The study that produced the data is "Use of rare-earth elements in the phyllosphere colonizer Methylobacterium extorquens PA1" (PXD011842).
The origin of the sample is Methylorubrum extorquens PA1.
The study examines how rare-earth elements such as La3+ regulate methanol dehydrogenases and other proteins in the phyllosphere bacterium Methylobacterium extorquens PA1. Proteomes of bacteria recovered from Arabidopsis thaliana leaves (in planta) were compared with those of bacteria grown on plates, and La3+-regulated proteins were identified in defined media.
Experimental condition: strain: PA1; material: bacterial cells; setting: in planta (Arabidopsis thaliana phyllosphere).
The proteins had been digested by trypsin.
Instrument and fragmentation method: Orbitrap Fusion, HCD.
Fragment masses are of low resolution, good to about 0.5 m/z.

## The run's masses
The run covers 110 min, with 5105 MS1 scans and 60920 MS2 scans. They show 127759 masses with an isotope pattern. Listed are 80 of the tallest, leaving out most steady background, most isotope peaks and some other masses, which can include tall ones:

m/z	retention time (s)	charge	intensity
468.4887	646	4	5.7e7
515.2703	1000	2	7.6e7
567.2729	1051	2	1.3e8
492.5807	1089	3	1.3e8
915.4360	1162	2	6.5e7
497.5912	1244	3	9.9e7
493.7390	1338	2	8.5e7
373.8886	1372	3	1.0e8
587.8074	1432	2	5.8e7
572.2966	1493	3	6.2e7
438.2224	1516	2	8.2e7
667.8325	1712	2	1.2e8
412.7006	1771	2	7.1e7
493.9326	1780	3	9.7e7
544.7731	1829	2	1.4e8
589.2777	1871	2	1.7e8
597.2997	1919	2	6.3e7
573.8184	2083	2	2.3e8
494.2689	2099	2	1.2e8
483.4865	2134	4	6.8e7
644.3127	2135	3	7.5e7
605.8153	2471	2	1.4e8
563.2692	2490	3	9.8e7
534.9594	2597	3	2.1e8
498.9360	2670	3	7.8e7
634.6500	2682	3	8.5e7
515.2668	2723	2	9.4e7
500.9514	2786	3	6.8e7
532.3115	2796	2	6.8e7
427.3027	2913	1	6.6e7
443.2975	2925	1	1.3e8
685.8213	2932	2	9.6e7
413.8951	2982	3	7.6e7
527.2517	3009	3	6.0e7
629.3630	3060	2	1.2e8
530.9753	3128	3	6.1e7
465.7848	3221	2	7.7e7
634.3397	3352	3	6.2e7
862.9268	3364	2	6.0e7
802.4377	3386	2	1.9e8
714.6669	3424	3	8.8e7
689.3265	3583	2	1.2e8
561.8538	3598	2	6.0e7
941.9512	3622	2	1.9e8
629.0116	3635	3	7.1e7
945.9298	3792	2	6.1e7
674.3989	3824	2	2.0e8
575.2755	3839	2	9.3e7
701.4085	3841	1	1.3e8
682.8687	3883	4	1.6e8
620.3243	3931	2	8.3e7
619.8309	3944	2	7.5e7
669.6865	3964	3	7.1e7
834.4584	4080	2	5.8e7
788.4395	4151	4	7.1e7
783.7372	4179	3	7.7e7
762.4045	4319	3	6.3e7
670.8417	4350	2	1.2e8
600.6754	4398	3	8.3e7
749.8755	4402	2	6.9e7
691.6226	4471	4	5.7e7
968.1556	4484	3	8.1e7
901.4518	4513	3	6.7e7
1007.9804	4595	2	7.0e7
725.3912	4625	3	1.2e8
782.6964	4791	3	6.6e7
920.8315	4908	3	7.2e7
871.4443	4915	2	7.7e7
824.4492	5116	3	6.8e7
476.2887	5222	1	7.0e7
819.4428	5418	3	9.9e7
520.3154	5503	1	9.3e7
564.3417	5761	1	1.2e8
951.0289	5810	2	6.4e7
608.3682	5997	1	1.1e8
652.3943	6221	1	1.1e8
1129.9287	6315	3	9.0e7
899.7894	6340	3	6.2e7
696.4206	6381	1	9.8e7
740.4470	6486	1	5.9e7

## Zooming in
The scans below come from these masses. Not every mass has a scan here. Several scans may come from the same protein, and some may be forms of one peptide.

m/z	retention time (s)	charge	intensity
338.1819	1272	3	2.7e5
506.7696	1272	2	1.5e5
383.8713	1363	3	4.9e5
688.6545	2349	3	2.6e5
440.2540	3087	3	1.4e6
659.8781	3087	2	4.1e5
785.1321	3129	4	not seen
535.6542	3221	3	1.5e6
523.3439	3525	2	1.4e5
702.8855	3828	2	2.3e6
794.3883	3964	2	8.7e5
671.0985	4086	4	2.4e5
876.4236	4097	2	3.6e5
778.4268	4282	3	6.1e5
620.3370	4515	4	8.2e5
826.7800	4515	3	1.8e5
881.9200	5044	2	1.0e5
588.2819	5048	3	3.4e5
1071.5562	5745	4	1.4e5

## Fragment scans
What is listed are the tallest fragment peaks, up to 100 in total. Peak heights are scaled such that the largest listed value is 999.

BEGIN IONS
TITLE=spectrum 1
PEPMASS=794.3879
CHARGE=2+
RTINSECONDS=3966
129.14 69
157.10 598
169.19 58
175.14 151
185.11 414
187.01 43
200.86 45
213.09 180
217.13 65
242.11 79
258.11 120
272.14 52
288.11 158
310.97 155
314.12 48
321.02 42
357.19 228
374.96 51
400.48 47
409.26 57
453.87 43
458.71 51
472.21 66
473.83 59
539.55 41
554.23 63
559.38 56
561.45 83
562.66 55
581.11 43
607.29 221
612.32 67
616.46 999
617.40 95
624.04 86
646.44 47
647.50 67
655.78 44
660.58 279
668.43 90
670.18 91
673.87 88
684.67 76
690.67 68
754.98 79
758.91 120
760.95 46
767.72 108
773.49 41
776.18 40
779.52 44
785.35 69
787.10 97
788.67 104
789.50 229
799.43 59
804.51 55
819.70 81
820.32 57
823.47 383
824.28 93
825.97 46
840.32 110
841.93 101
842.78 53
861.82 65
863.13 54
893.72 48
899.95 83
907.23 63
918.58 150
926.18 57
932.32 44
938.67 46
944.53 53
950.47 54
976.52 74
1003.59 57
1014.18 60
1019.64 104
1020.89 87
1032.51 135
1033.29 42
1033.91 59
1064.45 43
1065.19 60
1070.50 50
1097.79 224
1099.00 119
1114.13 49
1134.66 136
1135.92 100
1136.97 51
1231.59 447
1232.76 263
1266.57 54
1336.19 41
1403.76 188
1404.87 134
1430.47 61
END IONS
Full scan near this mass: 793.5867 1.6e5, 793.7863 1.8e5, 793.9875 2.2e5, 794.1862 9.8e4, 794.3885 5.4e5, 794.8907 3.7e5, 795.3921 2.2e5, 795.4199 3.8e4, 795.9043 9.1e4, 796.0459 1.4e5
Putative peptide: AIGDPDTEEGMALIR
Estimated confidence: confident, 99%
Annotation: [(175.14, "y1"), (288.11, "y2"), (472.21, "y4"), (660.58, "y6"), (789.50, "y7"), (918.58, "y8"), (1019.64, "y9"), (1134.66, "y10"), (1231.59, "y11"), (616.46, "y11^2"), (673.87, "y12^2"), (1403.76, "y13"), (758.91, "y14^2"), (185.11, "b2"), (242.11, "b3"), (357.19, "b4"), (670.18, "b7"), (799.43, "b8"), (157.10, "a2"), (1232.76, "y11 M+1"), (1404.87, "y13 M+1")]

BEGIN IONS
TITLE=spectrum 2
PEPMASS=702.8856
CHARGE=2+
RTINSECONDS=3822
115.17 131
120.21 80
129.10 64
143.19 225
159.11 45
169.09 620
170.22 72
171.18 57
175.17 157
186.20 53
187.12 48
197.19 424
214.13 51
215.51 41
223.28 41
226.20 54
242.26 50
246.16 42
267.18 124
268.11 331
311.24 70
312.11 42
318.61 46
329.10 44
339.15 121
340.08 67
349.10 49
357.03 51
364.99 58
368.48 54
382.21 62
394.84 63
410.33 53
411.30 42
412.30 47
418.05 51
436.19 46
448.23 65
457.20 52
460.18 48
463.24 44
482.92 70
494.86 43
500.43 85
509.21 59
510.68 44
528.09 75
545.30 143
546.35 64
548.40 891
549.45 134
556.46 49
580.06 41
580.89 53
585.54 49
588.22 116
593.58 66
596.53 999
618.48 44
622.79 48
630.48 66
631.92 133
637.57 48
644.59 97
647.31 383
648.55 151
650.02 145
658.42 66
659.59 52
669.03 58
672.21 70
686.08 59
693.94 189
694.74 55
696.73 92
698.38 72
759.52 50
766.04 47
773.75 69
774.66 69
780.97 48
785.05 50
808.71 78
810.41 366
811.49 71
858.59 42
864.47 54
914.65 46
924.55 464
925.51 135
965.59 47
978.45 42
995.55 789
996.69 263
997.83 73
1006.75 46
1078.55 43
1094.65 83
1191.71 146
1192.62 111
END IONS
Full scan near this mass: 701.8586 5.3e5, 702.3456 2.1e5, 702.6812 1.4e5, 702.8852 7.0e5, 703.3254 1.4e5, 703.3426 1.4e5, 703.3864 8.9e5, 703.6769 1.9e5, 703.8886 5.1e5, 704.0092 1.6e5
Putative peptide: AAAPVANYVPYIR
Estimated confidence: confident, 99%
Annotation: [(175.17, "y1"), (548.40, "y4"), (647.31, "y5"), (810.41, "y6"), (924.55, "y7"), (995.55, "y8"), (1094.65, "y9"), (1191.71, "y10"), (596.53, "y10^2"), (631.92, "y11^2"), (143.19, "b2"), (214.13, "b3"), (311.24, "b4"), (410.33, "b5"), (630.48, "y5-NH3"), (115.17, "a2"), (186.20, "a3"), (382.21, "a5"), (693.94, "p-H2O^2"), (549.45, "y4 M+1"), (811.49, "y6 M+1"), (925.51, "y7 M+1"), (996.69, "y8 M+1"), (1192.62, "y10 M+1")]

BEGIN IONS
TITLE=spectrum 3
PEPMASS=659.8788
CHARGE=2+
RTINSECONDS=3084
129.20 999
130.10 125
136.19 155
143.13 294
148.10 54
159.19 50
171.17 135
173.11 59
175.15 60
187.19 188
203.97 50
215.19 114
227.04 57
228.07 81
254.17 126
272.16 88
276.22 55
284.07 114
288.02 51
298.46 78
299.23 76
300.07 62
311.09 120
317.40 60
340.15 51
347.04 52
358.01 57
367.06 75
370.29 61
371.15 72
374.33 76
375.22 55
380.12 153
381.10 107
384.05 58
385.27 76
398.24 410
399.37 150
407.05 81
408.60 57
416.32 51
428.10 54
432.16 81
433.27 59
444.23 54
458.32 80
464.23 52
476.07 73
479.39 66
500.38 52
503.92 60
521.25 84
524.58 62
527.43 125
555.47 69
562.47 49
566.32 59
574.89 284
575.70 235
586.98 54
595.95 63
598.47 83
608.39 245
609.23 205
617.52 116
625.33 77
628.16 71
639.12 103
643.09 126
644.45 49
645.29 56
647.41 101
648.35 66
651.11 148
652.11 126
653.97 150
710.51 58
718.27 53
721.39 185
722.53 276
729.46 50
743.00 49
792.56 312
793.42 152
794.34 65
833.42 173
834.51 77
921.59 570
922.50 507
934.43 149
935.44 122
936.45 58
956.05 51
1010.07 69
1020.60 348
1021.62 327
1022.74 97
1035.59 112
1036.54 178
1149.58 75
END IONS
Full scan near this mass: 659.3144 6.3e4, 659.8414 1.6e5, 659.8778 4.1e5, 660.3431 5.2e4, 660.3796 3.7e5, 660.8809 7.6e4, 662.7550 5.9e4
Putative peptide: GLKVEALSFGAAR
Estimated confidence: confident, 99%
Annotation: [(175.15, "y1"), (317.40, "y3"), (374.33, "y4"), (521.25, "y5"), (608.39, "y6"), (721.39, "y7"), (792.56, "y8"), (921.59, "y9"), (1020.60, "y10"), (574.89, "y11^2"), (171.17, "b2"), (398.24, "b4"), (527.43, "b5"), (598.47, "b6"), (228.07, "y2-H2O"), (380.12, "b4-H2O"), (143.13, "a2"), (370.29, "a4"), (651.11, "p-H2O^2"), (399.37, "b4 M+1"), (793.42, "y8 M+1")]

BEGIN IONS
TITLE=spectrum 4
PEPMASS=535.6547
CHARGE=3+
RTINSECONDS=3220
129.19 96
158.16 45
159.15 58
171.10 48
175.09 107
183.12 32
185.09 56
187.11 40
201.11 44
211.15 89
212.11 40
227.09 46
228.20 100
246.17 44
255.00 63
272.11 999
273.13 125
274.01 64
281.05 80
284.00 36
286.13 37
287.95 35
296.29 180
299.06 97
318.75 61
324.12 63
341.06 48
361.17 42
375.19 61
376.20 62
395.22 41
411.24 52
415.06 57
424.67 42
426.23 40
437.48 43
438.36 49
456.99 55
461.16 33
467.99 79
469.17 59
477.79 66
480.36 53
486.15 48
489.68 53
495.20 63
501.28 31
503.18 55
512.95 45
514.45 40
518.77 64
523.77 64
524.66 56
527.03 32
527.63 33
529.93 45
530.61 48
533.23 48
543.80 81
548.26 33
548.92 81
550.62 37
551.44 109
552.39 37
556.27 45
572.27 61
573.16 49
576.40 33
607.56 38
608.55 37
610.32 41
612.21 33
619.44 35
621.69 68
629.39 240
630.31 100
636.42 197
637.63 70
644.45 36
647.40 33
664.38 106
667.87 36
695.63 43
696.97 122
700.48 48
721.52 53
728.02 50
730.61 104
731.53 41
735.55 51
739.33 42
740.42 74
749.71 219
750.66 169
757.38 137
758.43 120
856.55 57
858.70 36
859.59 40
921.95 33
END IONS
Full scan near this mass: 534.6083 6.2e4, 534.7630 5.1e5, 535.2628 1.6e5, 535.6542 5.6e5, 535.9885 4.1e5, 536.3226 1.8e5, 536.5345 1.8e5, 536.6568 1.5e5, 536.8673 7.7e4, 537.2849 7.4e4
Putative peptide: IKAPLLIVQGANDPR
Estimated confidence: confident, 98%
Annotation: [(175.09, "y1"), (272.11, "y2"), (501.28, "y4"), (572.27, "y5"), (629.39, "y6"), (757.38, "y7"), (636.42, "b6"), (296.29, "b3-NH3"), (543.80, "b11-H2O^2"), (630.31, "y6 M+1")]

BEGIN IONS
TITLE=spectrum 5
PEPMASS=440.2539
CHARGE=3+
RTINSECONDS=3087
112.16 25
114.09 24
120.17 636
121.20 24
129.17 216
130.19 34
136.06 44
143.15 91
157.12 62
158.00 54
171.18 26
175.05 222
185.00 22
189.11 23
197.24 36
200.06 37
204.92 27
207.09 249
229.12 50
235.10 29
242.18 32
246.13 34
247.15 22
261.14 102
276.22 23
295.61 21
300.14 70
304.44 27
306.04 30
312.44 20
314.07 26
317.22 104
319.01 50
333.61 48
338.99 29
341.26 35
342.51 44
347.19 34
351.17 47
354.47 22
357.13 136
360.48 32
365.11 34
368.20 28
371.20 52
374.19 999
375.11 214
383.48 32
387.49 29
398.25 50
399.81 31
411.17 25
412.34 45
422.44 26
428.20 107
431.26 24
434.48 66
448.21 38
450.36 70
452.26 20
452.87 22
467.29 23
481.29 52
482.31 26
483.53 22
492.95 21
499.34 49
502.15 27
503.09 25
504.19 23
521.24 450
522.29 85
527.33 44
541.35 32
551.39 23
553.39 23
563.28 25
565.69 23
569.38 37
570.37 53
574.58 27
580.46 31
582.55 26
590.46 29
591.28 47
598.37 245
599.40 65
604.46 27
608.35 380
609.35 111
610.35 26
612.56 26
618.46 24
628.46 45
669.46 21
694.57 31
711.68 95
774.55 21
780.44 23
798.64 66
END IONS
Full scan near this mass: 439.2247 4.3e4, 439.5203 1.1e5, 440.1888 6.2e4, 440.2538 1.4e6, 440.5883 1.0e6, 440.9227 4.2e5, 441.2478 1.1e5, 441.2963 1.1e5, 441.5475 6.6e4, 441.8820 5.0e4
The same neutral mass as scan 3, at another charge and at about the same time. Shared peaks include that scan's b4, b5, b6, y1, y3, y4, y5 and y6.
Putative peptide: GLKVEALSFGAAR
Estimated confidence: confident, 99%
Annotation: [(175.05, "y1"), (246.13, "y2"), (317.22, "y3"), (374.19, "y4"), (521.24, "y5"), (261.14, "y5^2"), (608.35, "y6"), (171.18, "b2"), (398.25, "b4"), (527.33, "b5"), (598.37, "b6"), (711.68, "b7"), (357.13, "y4-NH3"), (143.15, "a2"), (120.17, "immonium F"), (375.11, "y4 M+1"), (522.29, "y5 M+1"), (599.40, "b6 M+1"), (609.35, "y6 M+1")]

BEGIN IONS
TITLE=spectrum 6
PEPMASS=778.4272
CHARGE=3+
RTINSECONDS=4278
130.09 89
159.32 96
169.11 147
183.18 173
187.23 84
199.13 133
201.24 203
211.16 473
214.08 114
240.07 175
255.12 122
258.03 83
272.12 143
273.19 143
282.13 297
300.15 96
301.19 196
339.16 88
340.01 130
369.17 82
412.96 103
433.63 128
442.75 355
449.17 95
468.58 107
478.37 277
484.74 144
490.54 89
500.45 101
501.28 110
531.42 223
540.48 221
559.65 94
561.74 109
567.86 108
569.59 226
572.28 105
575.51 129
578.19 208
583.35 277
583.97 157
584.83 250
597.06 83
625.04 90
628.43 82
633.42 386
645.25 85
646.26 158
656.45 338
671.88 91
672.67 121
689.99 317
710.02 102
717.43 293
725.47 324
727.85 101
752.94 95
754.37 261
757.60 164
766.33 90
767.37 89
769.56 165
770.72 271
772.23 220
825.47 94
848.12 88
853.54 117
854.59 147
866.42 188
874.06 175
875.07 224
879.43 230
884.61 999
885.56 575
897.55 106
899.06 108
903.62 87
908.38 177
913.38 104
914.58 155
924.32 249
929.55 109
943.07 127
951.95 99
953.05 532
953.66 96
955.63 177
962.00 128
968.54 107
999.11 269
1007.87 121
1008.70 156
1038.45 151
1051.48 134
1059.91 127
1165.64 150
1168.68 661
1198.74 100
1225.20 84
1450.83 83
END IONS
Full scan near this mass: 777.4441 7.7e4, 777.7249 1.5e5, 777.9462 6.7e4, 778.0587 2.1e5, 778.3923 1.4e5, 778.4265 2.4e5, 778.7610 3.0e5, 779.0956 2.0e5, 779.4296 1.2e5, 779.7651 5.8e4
Putative peptide: SLGSARPELEGAPLAPMSPAIIR
Estimated confidence: probable, 90%
Annotation: [(569.59, "y5"), (656.45, "y6"), (884.61, "y8"), (442.75, "y8^2"), (955.63, "y9"), (1165.64, "y11"), (583.35, "y11^2"), (201.24, "b2"), (572.28, "b6"), (1168.68, "b12"), (584.83, "b12^2"), (633.42, "b13^2"), (689.99, "b14^2"), (725.47, "b15^2"), (769.56, "y7-H2O"), (183.18, "b2-H2O"), (885.56, "y8 M+1")]

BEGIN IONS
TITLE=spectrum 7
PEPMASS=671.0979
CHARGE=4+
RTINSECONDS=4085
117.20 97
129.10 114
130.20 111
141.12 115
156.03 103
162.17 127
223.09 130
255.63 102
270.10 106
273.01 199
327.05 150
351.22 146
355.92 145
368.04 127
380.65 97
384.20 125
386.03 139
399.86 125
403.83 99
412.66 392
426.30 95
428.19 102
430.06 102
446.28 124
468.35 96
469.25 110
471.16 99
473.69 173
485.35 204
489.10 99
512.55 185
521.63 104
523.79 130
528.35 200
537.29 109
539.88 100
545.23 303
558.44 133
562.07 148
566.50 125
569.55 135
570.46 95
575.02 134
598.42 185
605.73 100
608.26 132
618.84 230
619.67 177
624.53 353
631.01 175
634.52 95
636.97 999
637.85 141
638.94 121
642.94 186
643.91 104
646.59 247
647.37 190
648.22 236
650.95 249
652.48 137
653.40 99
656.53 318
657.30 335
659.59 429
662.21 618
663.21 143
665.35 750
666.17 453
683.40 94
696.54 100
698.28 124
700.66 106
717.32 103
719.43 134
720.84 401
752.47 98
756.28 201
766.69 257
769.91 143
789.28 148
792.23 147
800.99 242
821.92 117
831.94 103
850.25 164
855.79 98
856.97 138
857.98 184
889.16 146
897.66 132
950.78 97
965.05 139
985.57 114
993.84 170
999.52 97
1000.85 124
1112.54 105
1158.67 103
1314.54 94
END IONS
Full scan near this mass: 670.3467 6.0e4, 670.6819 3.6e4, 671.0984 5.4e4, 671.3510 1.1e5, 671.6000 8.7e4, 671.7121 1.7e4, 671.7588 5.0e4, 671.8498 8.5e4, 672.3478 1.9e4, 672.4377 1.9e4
Putative peptide: TGNLVVISGQIC(+57.02)FGPDGTLDPAHKGK
Estimated confidence: confident, 99%
Annotation: [(469.25, "y4"), (636.97, "y6"), (752.47, "y7"), (720.84, "y14^2"), (856.97, "y16^2"), (662.21, "y19^3"), (273.01, "b3"), (386.03, "b4"), (485.35, "b5 or b10^2"), (637.85, "y6 M+1")]

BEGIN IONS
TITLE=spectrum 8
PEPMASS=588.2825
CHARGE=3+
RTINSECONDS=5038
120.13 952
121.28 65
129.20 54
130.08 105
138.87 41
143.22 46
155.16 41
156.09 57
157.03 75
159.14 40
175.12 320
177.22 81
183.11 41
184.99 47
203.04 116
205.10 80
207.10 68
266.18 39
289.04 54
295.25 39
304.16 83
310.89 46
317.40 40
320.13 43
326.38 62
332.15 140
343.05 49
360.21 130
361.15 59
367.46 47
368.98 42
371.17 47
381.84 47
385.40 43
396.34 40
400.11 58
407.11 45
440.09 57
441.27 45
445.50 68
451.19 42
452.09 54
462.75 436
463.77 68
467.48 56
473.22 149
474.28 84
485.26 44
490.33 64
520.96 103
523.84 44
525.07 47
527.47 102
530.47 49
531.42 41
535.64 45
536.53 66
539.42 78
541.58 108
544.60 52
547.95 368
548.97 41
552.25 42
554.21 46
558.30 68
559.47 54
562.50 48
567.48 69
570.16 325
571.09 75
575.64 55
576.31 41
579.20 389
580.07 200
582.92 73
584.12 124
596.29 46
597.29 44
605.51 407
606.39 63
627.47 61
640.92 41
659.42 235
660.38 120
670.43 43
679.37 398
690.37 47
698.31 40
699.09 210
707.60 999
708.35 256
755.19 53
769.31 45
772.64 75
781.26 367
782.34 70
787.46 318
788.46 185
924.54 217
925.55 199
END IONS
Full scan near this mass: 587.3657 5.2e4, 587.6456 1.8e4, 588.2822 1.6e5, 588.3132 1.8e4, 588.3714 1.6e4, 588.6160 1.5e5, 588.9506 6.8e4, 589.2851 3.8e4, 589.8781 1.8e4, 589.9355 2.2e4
Putative peptide: DSFGFDGLHQWLANR
Estimated confidence: confident, 99%
Annotation: [(175.12, "y1"), (360.21, "y3"), (473.22, "y4"), (659.42, "y5"), (787.46, "y6"), (924.54, "y7"), (462.75, "y7^2"), (547.95, "y9^2"), (605.51, "y10^2"), (707.60, "y12^2"), (781.26, "y13^2"), (520.96, "y13^3"), (203.04, "b2"), (407.11, "b4"), (554.21, "b5"), (332.15, "b3-H2O"), (120.13, "immonium F"), (159.14, "immonium W"), (660.38, "y5 M+1"), (788.46, "y6 M+1")]

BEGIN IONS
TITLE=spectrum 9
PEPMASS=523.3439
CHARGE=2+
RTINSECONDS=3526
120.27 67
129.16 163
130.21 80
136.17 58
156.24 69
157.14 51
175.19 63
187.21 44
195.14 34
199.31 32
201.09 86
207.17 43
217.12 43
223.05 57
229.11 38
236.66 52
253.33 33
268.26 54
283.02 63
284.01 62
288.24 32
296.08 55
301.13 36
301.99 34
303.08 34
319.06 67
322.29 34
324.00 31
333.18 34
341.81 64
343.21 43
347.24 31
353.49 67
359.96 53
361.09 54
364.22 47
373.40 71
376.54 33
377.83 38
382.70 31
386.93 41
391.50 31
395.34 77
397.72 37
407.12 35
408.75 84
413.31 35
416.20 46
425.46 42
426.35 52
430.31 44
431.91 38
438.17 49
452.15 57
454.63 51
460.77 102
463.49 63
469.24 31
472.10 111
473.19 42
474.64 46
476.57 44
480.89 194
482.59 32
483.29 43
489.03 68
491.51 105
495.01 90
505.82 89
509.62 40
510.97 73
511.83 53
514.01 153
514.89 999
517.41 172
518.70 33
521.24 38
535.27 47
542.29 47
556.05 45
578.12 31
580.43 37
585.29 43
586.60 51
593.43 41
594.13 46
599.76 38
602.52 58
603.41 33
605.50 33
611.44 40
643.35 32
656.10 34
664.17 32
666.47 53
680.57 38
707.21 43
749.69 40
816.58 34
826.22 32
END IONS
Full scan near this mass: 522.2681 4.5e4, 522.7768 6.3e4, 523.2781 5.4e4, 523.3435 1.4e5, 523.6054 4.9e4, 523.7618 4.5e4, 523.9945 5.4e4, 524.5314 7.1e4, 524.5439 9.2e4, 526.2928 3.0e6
Putative peptide: none found

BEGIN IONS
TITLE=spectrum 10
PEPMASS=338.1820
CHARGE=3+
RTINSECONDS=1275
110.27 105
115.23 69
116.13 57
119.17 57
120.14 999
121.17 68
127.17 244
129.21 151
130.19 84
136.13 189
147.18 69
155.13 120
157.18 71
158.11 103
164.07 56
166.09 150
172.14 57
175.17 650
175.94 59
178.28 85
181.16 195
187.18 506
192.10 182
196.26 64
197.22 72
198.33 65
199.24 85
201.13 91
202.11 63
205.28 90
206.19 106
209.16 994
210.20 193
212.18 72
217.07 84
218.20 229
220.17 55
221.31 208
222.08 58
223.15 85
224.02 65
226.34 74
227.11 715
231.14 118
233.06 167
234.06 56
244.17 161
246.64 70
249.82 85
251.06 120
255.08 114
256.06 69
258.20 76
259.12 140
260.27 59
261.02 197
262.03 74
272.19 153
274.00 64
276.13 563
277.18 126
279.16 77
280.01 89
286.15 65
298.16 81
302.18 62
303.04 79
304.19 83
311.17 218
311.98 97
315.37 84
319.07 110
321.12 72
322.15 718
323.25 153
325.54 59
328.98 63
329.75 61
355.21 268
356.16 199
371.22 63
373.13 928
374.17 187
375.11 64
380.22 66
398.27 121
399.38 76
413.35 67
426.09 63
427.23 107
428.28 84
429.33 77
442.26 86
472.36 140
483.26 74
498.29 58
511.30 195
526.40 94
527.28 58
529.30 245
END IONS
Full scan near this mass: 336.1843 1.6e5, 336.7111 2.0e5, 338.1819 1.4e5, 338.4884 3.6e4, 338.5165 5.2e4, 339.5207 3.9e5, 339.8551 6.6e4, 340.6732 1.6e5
Putative peptide: AHLFGNPTR
Estimated confidence: confident, 99%
Annotation: [(175.17, "y1"), (276.13, "y2"), (373.13, "y3"), (187.18, "y3^2"), (244.17, "y4^2"), (209.16, "b2"), (322.15, "b3"), (526.40, "b5"), (120.14, "immonium F"), (374.17, "y3 M+1")]

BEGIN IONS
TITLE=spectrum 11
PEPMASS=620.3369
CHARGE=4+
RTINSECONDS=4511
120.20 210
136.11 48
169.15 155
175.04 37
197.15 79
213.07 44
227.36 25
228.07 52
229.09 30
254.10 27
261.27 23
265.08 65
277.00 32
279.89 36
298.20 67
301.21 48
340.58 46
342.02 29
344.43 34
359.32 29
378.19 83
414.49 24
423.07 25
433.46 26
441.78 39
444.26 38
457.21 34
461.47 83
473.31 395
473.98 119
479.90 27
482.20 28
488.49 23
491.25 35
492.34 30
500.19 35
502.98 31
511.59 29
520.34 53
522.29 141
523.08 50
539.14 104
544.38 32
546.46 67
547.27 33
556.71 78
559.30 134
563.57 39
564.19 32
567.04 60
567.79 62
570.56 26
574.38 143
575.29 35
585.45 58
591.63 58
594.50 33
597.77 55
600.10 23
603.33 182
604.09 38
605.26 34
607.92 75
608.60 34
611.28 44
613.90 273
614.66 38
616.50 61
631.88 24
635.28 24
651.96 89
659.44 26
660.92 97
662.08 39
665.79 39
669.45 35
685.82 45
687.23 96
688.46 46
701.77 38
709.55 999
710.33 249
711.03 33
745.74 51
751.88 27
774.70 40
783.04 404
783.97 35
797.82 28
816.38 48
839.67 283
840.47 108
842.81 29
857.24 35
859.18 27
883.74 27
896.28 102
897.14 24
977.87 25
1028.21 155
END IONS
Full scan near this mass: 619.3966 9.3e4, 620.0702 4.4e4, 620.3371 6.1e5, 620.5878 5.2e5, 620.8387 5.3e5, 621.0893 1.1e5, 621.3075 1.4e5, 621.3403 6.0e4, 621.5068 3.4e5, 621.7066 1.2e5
Putative peptide: GGIPVTYLLFPDEGHGLVRPANR
Estimated confidence: confident, 99%
Annotation: [(175.04, "y1"), (457.21, "y4"), (539.14, "y10^2"), (603.33, "y11^2"), (660.92, "y12^2"), (709.55, "y13^2"), (473.31, "y13^3"), (783.04, "y14^2"), (839.67, "y15^2"), (896.28, "y16^2"), (1028.21, "y18^2"), (228.07, "b3"), (651.96, "y12-H2O^2 or y17^3"), (120.20, "immonium F"), (136.11, "immonium Y")]

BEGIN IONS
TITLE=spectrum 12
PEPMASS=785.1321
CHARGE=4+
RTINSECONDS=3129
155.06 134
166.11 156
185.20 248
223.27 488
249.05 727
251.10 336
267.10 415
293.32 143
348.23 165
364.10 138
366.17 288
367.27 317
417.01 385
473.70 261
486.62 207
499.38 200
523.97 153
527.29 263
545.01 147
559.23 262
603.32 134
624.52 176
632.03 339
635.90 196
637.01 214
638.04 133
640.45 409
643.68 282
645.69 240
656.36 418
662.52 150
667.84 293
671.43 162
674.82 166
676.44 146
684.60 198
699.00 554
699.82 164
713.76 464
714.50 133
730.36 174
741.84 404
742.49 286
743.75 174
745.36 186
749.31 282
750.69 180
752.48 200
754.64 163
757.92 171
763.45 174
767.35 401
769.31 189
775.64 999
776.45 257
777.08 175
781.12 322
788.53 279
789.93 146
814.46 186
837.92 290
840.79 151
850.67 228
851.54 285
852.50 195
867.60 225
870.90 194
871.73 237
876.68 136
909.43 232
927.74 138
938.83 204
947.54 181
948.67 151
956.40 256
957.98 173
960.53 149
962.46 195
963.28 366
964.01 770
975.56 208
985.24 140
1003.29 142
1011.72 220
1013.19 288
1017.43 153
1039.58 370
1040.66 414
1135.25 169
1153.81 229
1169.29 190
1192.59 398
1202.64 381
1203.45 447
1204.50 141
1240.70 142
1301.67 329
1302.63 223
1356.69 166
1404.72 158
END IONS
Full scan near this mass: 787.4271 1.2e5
Putative peptide: HLLYVQDADGDENHHLYAVDLTTGERR
Estimated confidence: confident, 99%
Annotation: [(417.01, "y7^2"), (947.54, "y8"), (523.97, "y9^2"), (1135.25, "y20^2"), (1192.59, "y21^2"), (963.28, "y25^3"), (251.10, "b2"), (364.10, "b3"), (527.29, "b4"), (1356.69, "b12"), (1153.81, "b20^2"), (814.46, "y7-H2O"), (851.54, "b7-H2O"), (223.27, "a2"), (852.50, "b7-H2O M+1")]

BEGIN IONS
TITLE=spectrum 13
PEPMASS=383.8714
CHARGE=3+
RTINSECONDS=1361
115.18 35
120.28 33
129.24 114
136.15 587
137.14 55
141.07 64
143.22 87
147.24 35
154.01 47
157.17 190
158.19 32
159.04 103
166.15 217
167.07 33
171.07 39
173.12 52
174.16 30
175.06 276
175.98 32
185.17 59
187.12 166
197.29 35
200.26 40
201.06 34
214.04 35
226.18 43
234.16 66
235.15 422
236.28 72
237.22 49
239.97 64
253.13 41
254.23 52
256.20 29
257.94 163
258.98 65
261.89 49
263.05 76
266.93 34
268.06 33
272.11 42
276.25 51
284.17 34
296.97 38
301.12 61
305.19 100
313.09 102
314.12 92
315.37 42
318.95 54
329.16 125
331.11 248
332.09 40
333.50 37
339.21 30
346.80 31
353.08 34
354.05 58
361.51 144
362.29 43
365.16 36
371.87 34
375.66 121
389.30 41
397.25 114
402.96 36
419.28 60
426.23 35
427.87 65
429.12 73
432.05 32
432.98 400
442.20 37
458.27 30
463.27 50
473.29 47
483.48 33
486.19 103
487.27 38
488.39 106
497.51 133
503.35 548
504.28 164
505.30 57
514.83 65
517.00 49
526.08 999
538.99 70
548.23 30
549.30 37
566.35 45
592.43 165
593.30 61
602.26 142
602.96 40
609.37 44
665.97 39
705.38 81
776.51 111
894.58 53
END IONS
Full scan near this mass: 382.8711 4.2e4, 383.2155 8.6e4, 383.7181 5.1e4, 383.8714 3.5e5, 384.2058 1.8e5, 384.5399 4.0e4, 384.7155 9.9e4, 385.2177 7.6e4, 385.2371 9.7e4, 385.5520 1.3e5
Putative peptide: VGEAAIYDRR
Estimated confidence: confident, 99%
Annotation: [(175.06, "y1"), (331.11, "y2"), (166.15, "y2^2"), (609.37, "y4"), (305.19, "y4^2"), (361.51, "y5^2"), (397.25, "y6^2"), (432.98, "y7^2"), (497.51, "y8^2"), (526.08, "y9^2"), (313.09, "y2-H2O"), (705.38, "y5-NH3"), (329.16, "a4"), (157.17, "b2 or y1-H2O"), (488.39, "b9^2 or y8-H2O^2"), (136.15, "immonium Y")]

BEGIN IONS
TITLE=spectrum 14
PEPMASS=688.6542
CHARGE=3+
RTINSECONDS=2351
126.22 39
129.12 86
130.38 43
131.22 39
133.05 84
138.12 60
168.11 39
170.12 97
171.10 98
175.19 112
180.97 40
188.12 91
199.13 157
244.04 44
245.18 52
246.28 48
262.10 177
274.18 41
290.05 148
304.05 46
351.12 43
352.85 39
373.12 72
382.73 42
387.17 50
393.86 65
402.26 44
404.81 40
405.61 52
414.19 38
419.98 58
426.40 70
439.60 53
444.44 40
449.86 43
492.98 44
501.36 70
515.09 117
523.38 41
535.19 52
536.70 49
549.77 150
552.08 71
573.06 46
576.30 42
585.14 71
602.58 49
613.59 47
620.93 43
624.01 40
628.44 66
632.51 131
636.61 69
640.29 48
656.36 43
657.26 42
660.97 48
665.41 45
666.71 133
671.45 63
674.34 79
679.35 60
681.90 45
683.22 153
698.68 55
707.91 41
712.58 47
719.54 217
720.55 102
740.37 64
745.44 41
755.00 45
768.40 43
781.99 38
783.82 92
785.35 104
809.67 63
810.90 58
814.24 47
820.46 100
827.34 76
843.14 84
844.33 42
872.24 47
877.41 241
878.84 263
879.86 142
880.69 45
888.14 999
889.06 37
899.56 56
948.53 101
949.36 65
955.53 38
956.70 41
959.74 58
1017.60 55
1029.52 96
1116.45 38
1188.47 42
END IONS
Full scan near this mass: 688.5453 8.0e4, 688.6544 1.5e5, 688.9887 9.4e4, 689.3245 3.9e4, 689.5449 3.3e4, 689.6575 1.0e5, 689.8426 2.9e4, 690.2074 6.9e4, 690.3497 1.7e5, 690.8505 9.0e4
Putative peptide: C(+57.02)EPLREDESAGTSMQVVR
Estimated confidence: possible, 50%
Close rivals: C(+57.02)EPIREDESAGTSMQVVR (possible, 50%)
Annotation under the best match: [(175.19, "y1"), (274.18, "y2"), (501.36, "y4"), (632.51, "y5"), (719.54, "y6"), (820.46, "y7"), (877.41, "y8"), (948.53, "y9"), (888.14, "y16^2"), (290.05, "b2"), (387.17, "b3"), (656.36, "b5"), (785.35, "b6"), (1029.52, "b8"), (1116.45, "b9"), (549.77, "b9-H2O^2"), (133.05, "a1"), (262.10, "a2"), (720.55, "y6 M+1"), (949.36, "y9 M+1")]

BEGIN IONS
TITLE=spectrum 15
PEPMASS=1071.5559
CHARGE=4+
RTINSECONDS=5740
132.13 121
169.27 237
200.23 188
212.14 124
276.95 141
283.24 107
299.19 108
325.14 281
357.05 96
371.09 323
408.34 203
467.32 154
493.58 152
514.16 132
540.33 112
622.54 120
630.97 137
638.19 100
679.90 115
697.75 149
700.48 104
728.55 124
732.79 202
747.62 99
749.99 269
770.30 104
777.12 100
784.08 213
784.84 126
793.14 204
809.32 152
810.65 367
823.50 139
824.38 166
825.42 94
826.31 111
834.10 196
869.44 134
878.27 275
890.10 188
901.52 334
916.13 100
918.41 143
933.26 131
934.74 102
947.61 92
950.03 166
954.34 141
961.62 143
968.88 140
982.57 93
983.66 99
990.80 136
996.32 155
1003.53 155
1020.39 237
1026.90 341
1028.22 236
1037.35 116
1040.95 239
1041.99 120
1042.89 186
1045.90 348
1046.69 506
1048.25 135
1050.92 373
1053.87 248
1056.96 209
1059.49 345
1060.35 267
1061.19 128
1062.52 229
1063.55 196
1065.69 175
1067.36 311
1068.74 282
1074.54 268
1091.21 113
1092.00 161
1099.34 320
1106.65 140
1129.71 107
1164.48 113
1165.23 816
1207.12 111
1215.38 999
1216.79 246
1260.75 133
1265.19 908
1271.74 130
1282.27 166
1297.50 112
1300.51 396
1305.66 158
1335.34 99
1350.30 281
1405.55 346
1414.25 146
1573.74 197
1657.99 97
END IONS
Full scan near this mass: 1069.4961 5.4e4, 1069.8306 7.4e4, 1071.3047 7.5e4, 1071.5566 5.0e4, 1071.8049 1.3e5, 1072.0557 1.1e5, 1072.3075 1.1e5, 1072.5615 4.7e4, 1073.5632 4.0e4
Putative peptide: NIAGLADQYLSNPVQVAVTPVATTAERVDQQ(+0.98)VIFC(+57.02)HTGAK
Estimated confidence: unlikely, 20%
Close rivals: NIAGLADQYLSNPVQVAVTPVATTAERVDQ(+0.98)QVIFC(+57.02)HTGAK (unlikely, 20%); NIAGLADQYLSNPVQVAVTPVATTAERVDQQVIFC(+57.02)HTGAK as its M+1 isotope (unlikely, 20%)
Annotation under the best match: [(467.32, "y8^2"), (1165.23, "y21^2"), (1215.38, "y22^2"), (810.65, "y22^3"), (1265.19, "y23^2"), (1300.51, "y24^2"), (1350.30, "y25^2"), (1414.25, "y26^2"), (1046.69, "y29^3"), (299.19, "b3"), (540.33, "b6"), (1059.49, "b10"), (1260.75, "b12"), (1026.90, "b20^2"), (200.23, "a2 or y2-H2O"), (1060.35, "b10 M+1")]

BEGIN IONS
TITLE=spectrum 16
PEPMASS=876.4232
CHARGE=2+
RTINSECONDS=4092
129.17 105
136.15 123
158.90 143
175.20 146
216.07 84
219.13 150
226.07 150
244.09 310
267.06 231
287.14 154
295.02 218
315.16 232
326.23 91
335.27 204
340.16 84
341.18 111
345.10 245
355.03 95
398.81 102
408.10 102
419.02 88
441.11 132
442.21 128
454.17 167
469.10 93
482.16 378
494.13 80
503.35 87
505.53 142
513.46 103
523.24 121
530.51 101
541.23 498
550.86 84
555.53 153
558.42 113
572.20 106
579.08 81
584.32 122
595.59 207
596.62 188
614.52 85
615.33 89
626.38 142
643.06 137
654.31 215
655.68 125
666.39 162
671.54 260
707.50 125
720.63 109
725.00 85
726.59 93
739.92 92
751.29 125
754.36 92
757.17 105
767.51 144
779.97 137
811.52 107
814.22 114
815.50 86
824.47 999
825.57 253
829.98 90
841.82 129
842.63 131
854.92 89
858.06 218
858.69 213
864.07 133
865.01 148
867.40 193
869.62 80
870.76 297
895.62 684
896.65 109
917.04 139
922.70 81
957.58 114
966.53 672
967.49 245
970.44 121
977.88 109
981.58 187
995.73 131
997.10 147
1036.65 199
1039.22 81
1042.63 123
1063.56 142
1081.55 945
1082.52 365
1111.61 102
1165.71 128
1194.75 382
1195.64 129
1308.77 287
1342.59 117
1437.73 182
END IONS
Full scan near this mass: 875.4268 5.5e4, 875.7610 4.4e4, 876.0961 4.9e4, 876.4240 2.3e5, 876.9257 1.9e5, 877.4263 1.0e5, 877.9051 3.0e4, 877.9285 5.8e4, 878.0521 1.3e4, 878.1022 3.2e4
Putative peptide: VSGAENLDAAGTALFC(+57.02)R
Estimated confidence: confident, 99%
Annotation: [(175.20, "y1"), (335.27, "y2"), (482.16, "y3"), (666.39, "y5"), (767.51, "y6"), (824.47, "y7"), (895.62, "y8"), (966.53, "y9"), (1081.55, "y10"), (1194.75, "y11"), (1308.77, "y12"), (1437.73, "y13"), (244.09, "b3"), (315.16, "b4"), (558.42, "b6"), (671.54, "b7"), (226.07, "b3-H2O"), (654.31, "b7-NH3"), (541.23, "b6-NH3 or y10^2"), (867.40, "p-H2O^2"), (825.57, "y7 M+1"), (896.65, "y8 M+1"), (1082.52, "y10 M+1"), (1195.64, "y11 M+1")]

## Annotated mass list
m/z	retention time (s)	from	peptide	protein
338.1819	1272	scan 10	AHLFGNPTR	Peptidase S9 prolyl oligopeptidase catalytic domain-containing protein (Q8RPA3)
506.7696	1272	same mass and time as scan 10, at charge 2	AHLFGNPTR	Peptidase S9 prolyl oligopeptidase catalytic domain-containing protein (Q8RPA3)
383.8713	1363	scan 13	VGEAAIYDRR	a variant or close relative of Peptidase S9 prolyl oligopeptidase catalytic domain-containing protein (Q8RPA3)
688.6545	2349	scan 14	C(+57.02)EPLREDESAGTSMQVVR (I or L uncertain)	Peptidase S9 prolyl oligopeptidase catalytic domain-containing protein (Q8RPA3)
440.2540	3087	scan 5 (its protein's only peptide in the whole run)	GLKVEALSFGAAR	Uncharacterized protein (A0A1S1P246) (rests on one peptide)
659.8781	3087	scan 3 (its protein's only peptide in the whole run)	GLKVEALSFGAAR	Uncharacterized protein (A0A1S1P246) (rests on one peptide)
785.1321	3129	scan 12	HLLYVQDADGDENHHLYAVDLTTGERR	Peptidase S9 prolyl oligopeptidase catalytic domain-containing protein (Q8RPA3)
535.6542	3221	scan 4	IKAPLLIVQGANDPR	Peptidase S9 prolyl oligopeptidase catalytic domain-containing protein (Q8RPA3)
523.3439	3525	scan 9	not assigned	-
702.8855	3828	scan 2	AAAPVANYVPYIR	Endoribonuclease L-PSP (A0A1S1P1T9)
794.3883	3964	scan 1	AIGDPDTEEGMALIR	Peptidase S9 prolyl oligopeptidase catalytic domain-containing protein (Q8RPA3)
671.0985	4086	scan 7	TGNLVVISGQIC(+57.02)FGPDGTLDPAHKGK	Endoribonuclease L-PSP (A0A1S1P1T9)
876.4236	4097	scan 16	VSGAENLDAAGTALFC(+57.02)R	Peptidase S9 prolyl oligopeptidase catalytic domain-containing protein (Q8RPA3)
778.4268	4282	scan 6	SLGSARPELEGAPLAPMSPAIIR	Peptidase S9 prolyl oligopeptidase catalytic domain-containing protein (Q8RPA3)
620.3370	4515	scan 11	GGIPVTYLLFPDEGHGLVRPANR	Peptidase S9 prolyl oligopeptidase catalytic domain-containing protein (Q8RPA3)
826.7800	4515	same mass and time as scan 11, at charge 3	GGIPVTYLLFPDEGHGLVRPANR	Peptidase S9 prolyl oligopeptidase catalytic domain-containing protein (Q8RPA3)
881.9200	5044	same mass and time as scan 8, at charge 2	DSFGFDGLHQWLANR	Peptidase S9 prolyl oligopeptidase catalytic domain-containing protein (Q8RPA3)
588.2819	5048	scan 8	DSFGFDGLHQWLANR	Peptidase S9 prolyl oligopeptidase catalytic domain-containing protein (Q8RPA3)
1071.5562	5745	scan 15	NIAGLADQYLSNPVQVAVTPVATTAERVDQQ(+0.98)VIFC(+57.02)HTGAK (only a guess)	DEAD-box ATP-dependent RNA helicase RhpA (B7KPP7), if the peptide is right

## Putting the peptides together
- Scans 1, 4, 6, 8, 10, 11, 12, 13, 14 and 16: 10 peptides of Peptidase S9 prolyl oligopeptidase catalytic domain-containing protein (Q8RPA3, Methylorubrum extorquens) or of its close relatives.
- Scans 2 and 7: 2 peptides of Endoribonuclease L-PSP (BK022_25960, A0A1S1P1T9, Methylorubrum extorquens). These scans cover residues 18-56 of its 157 residues.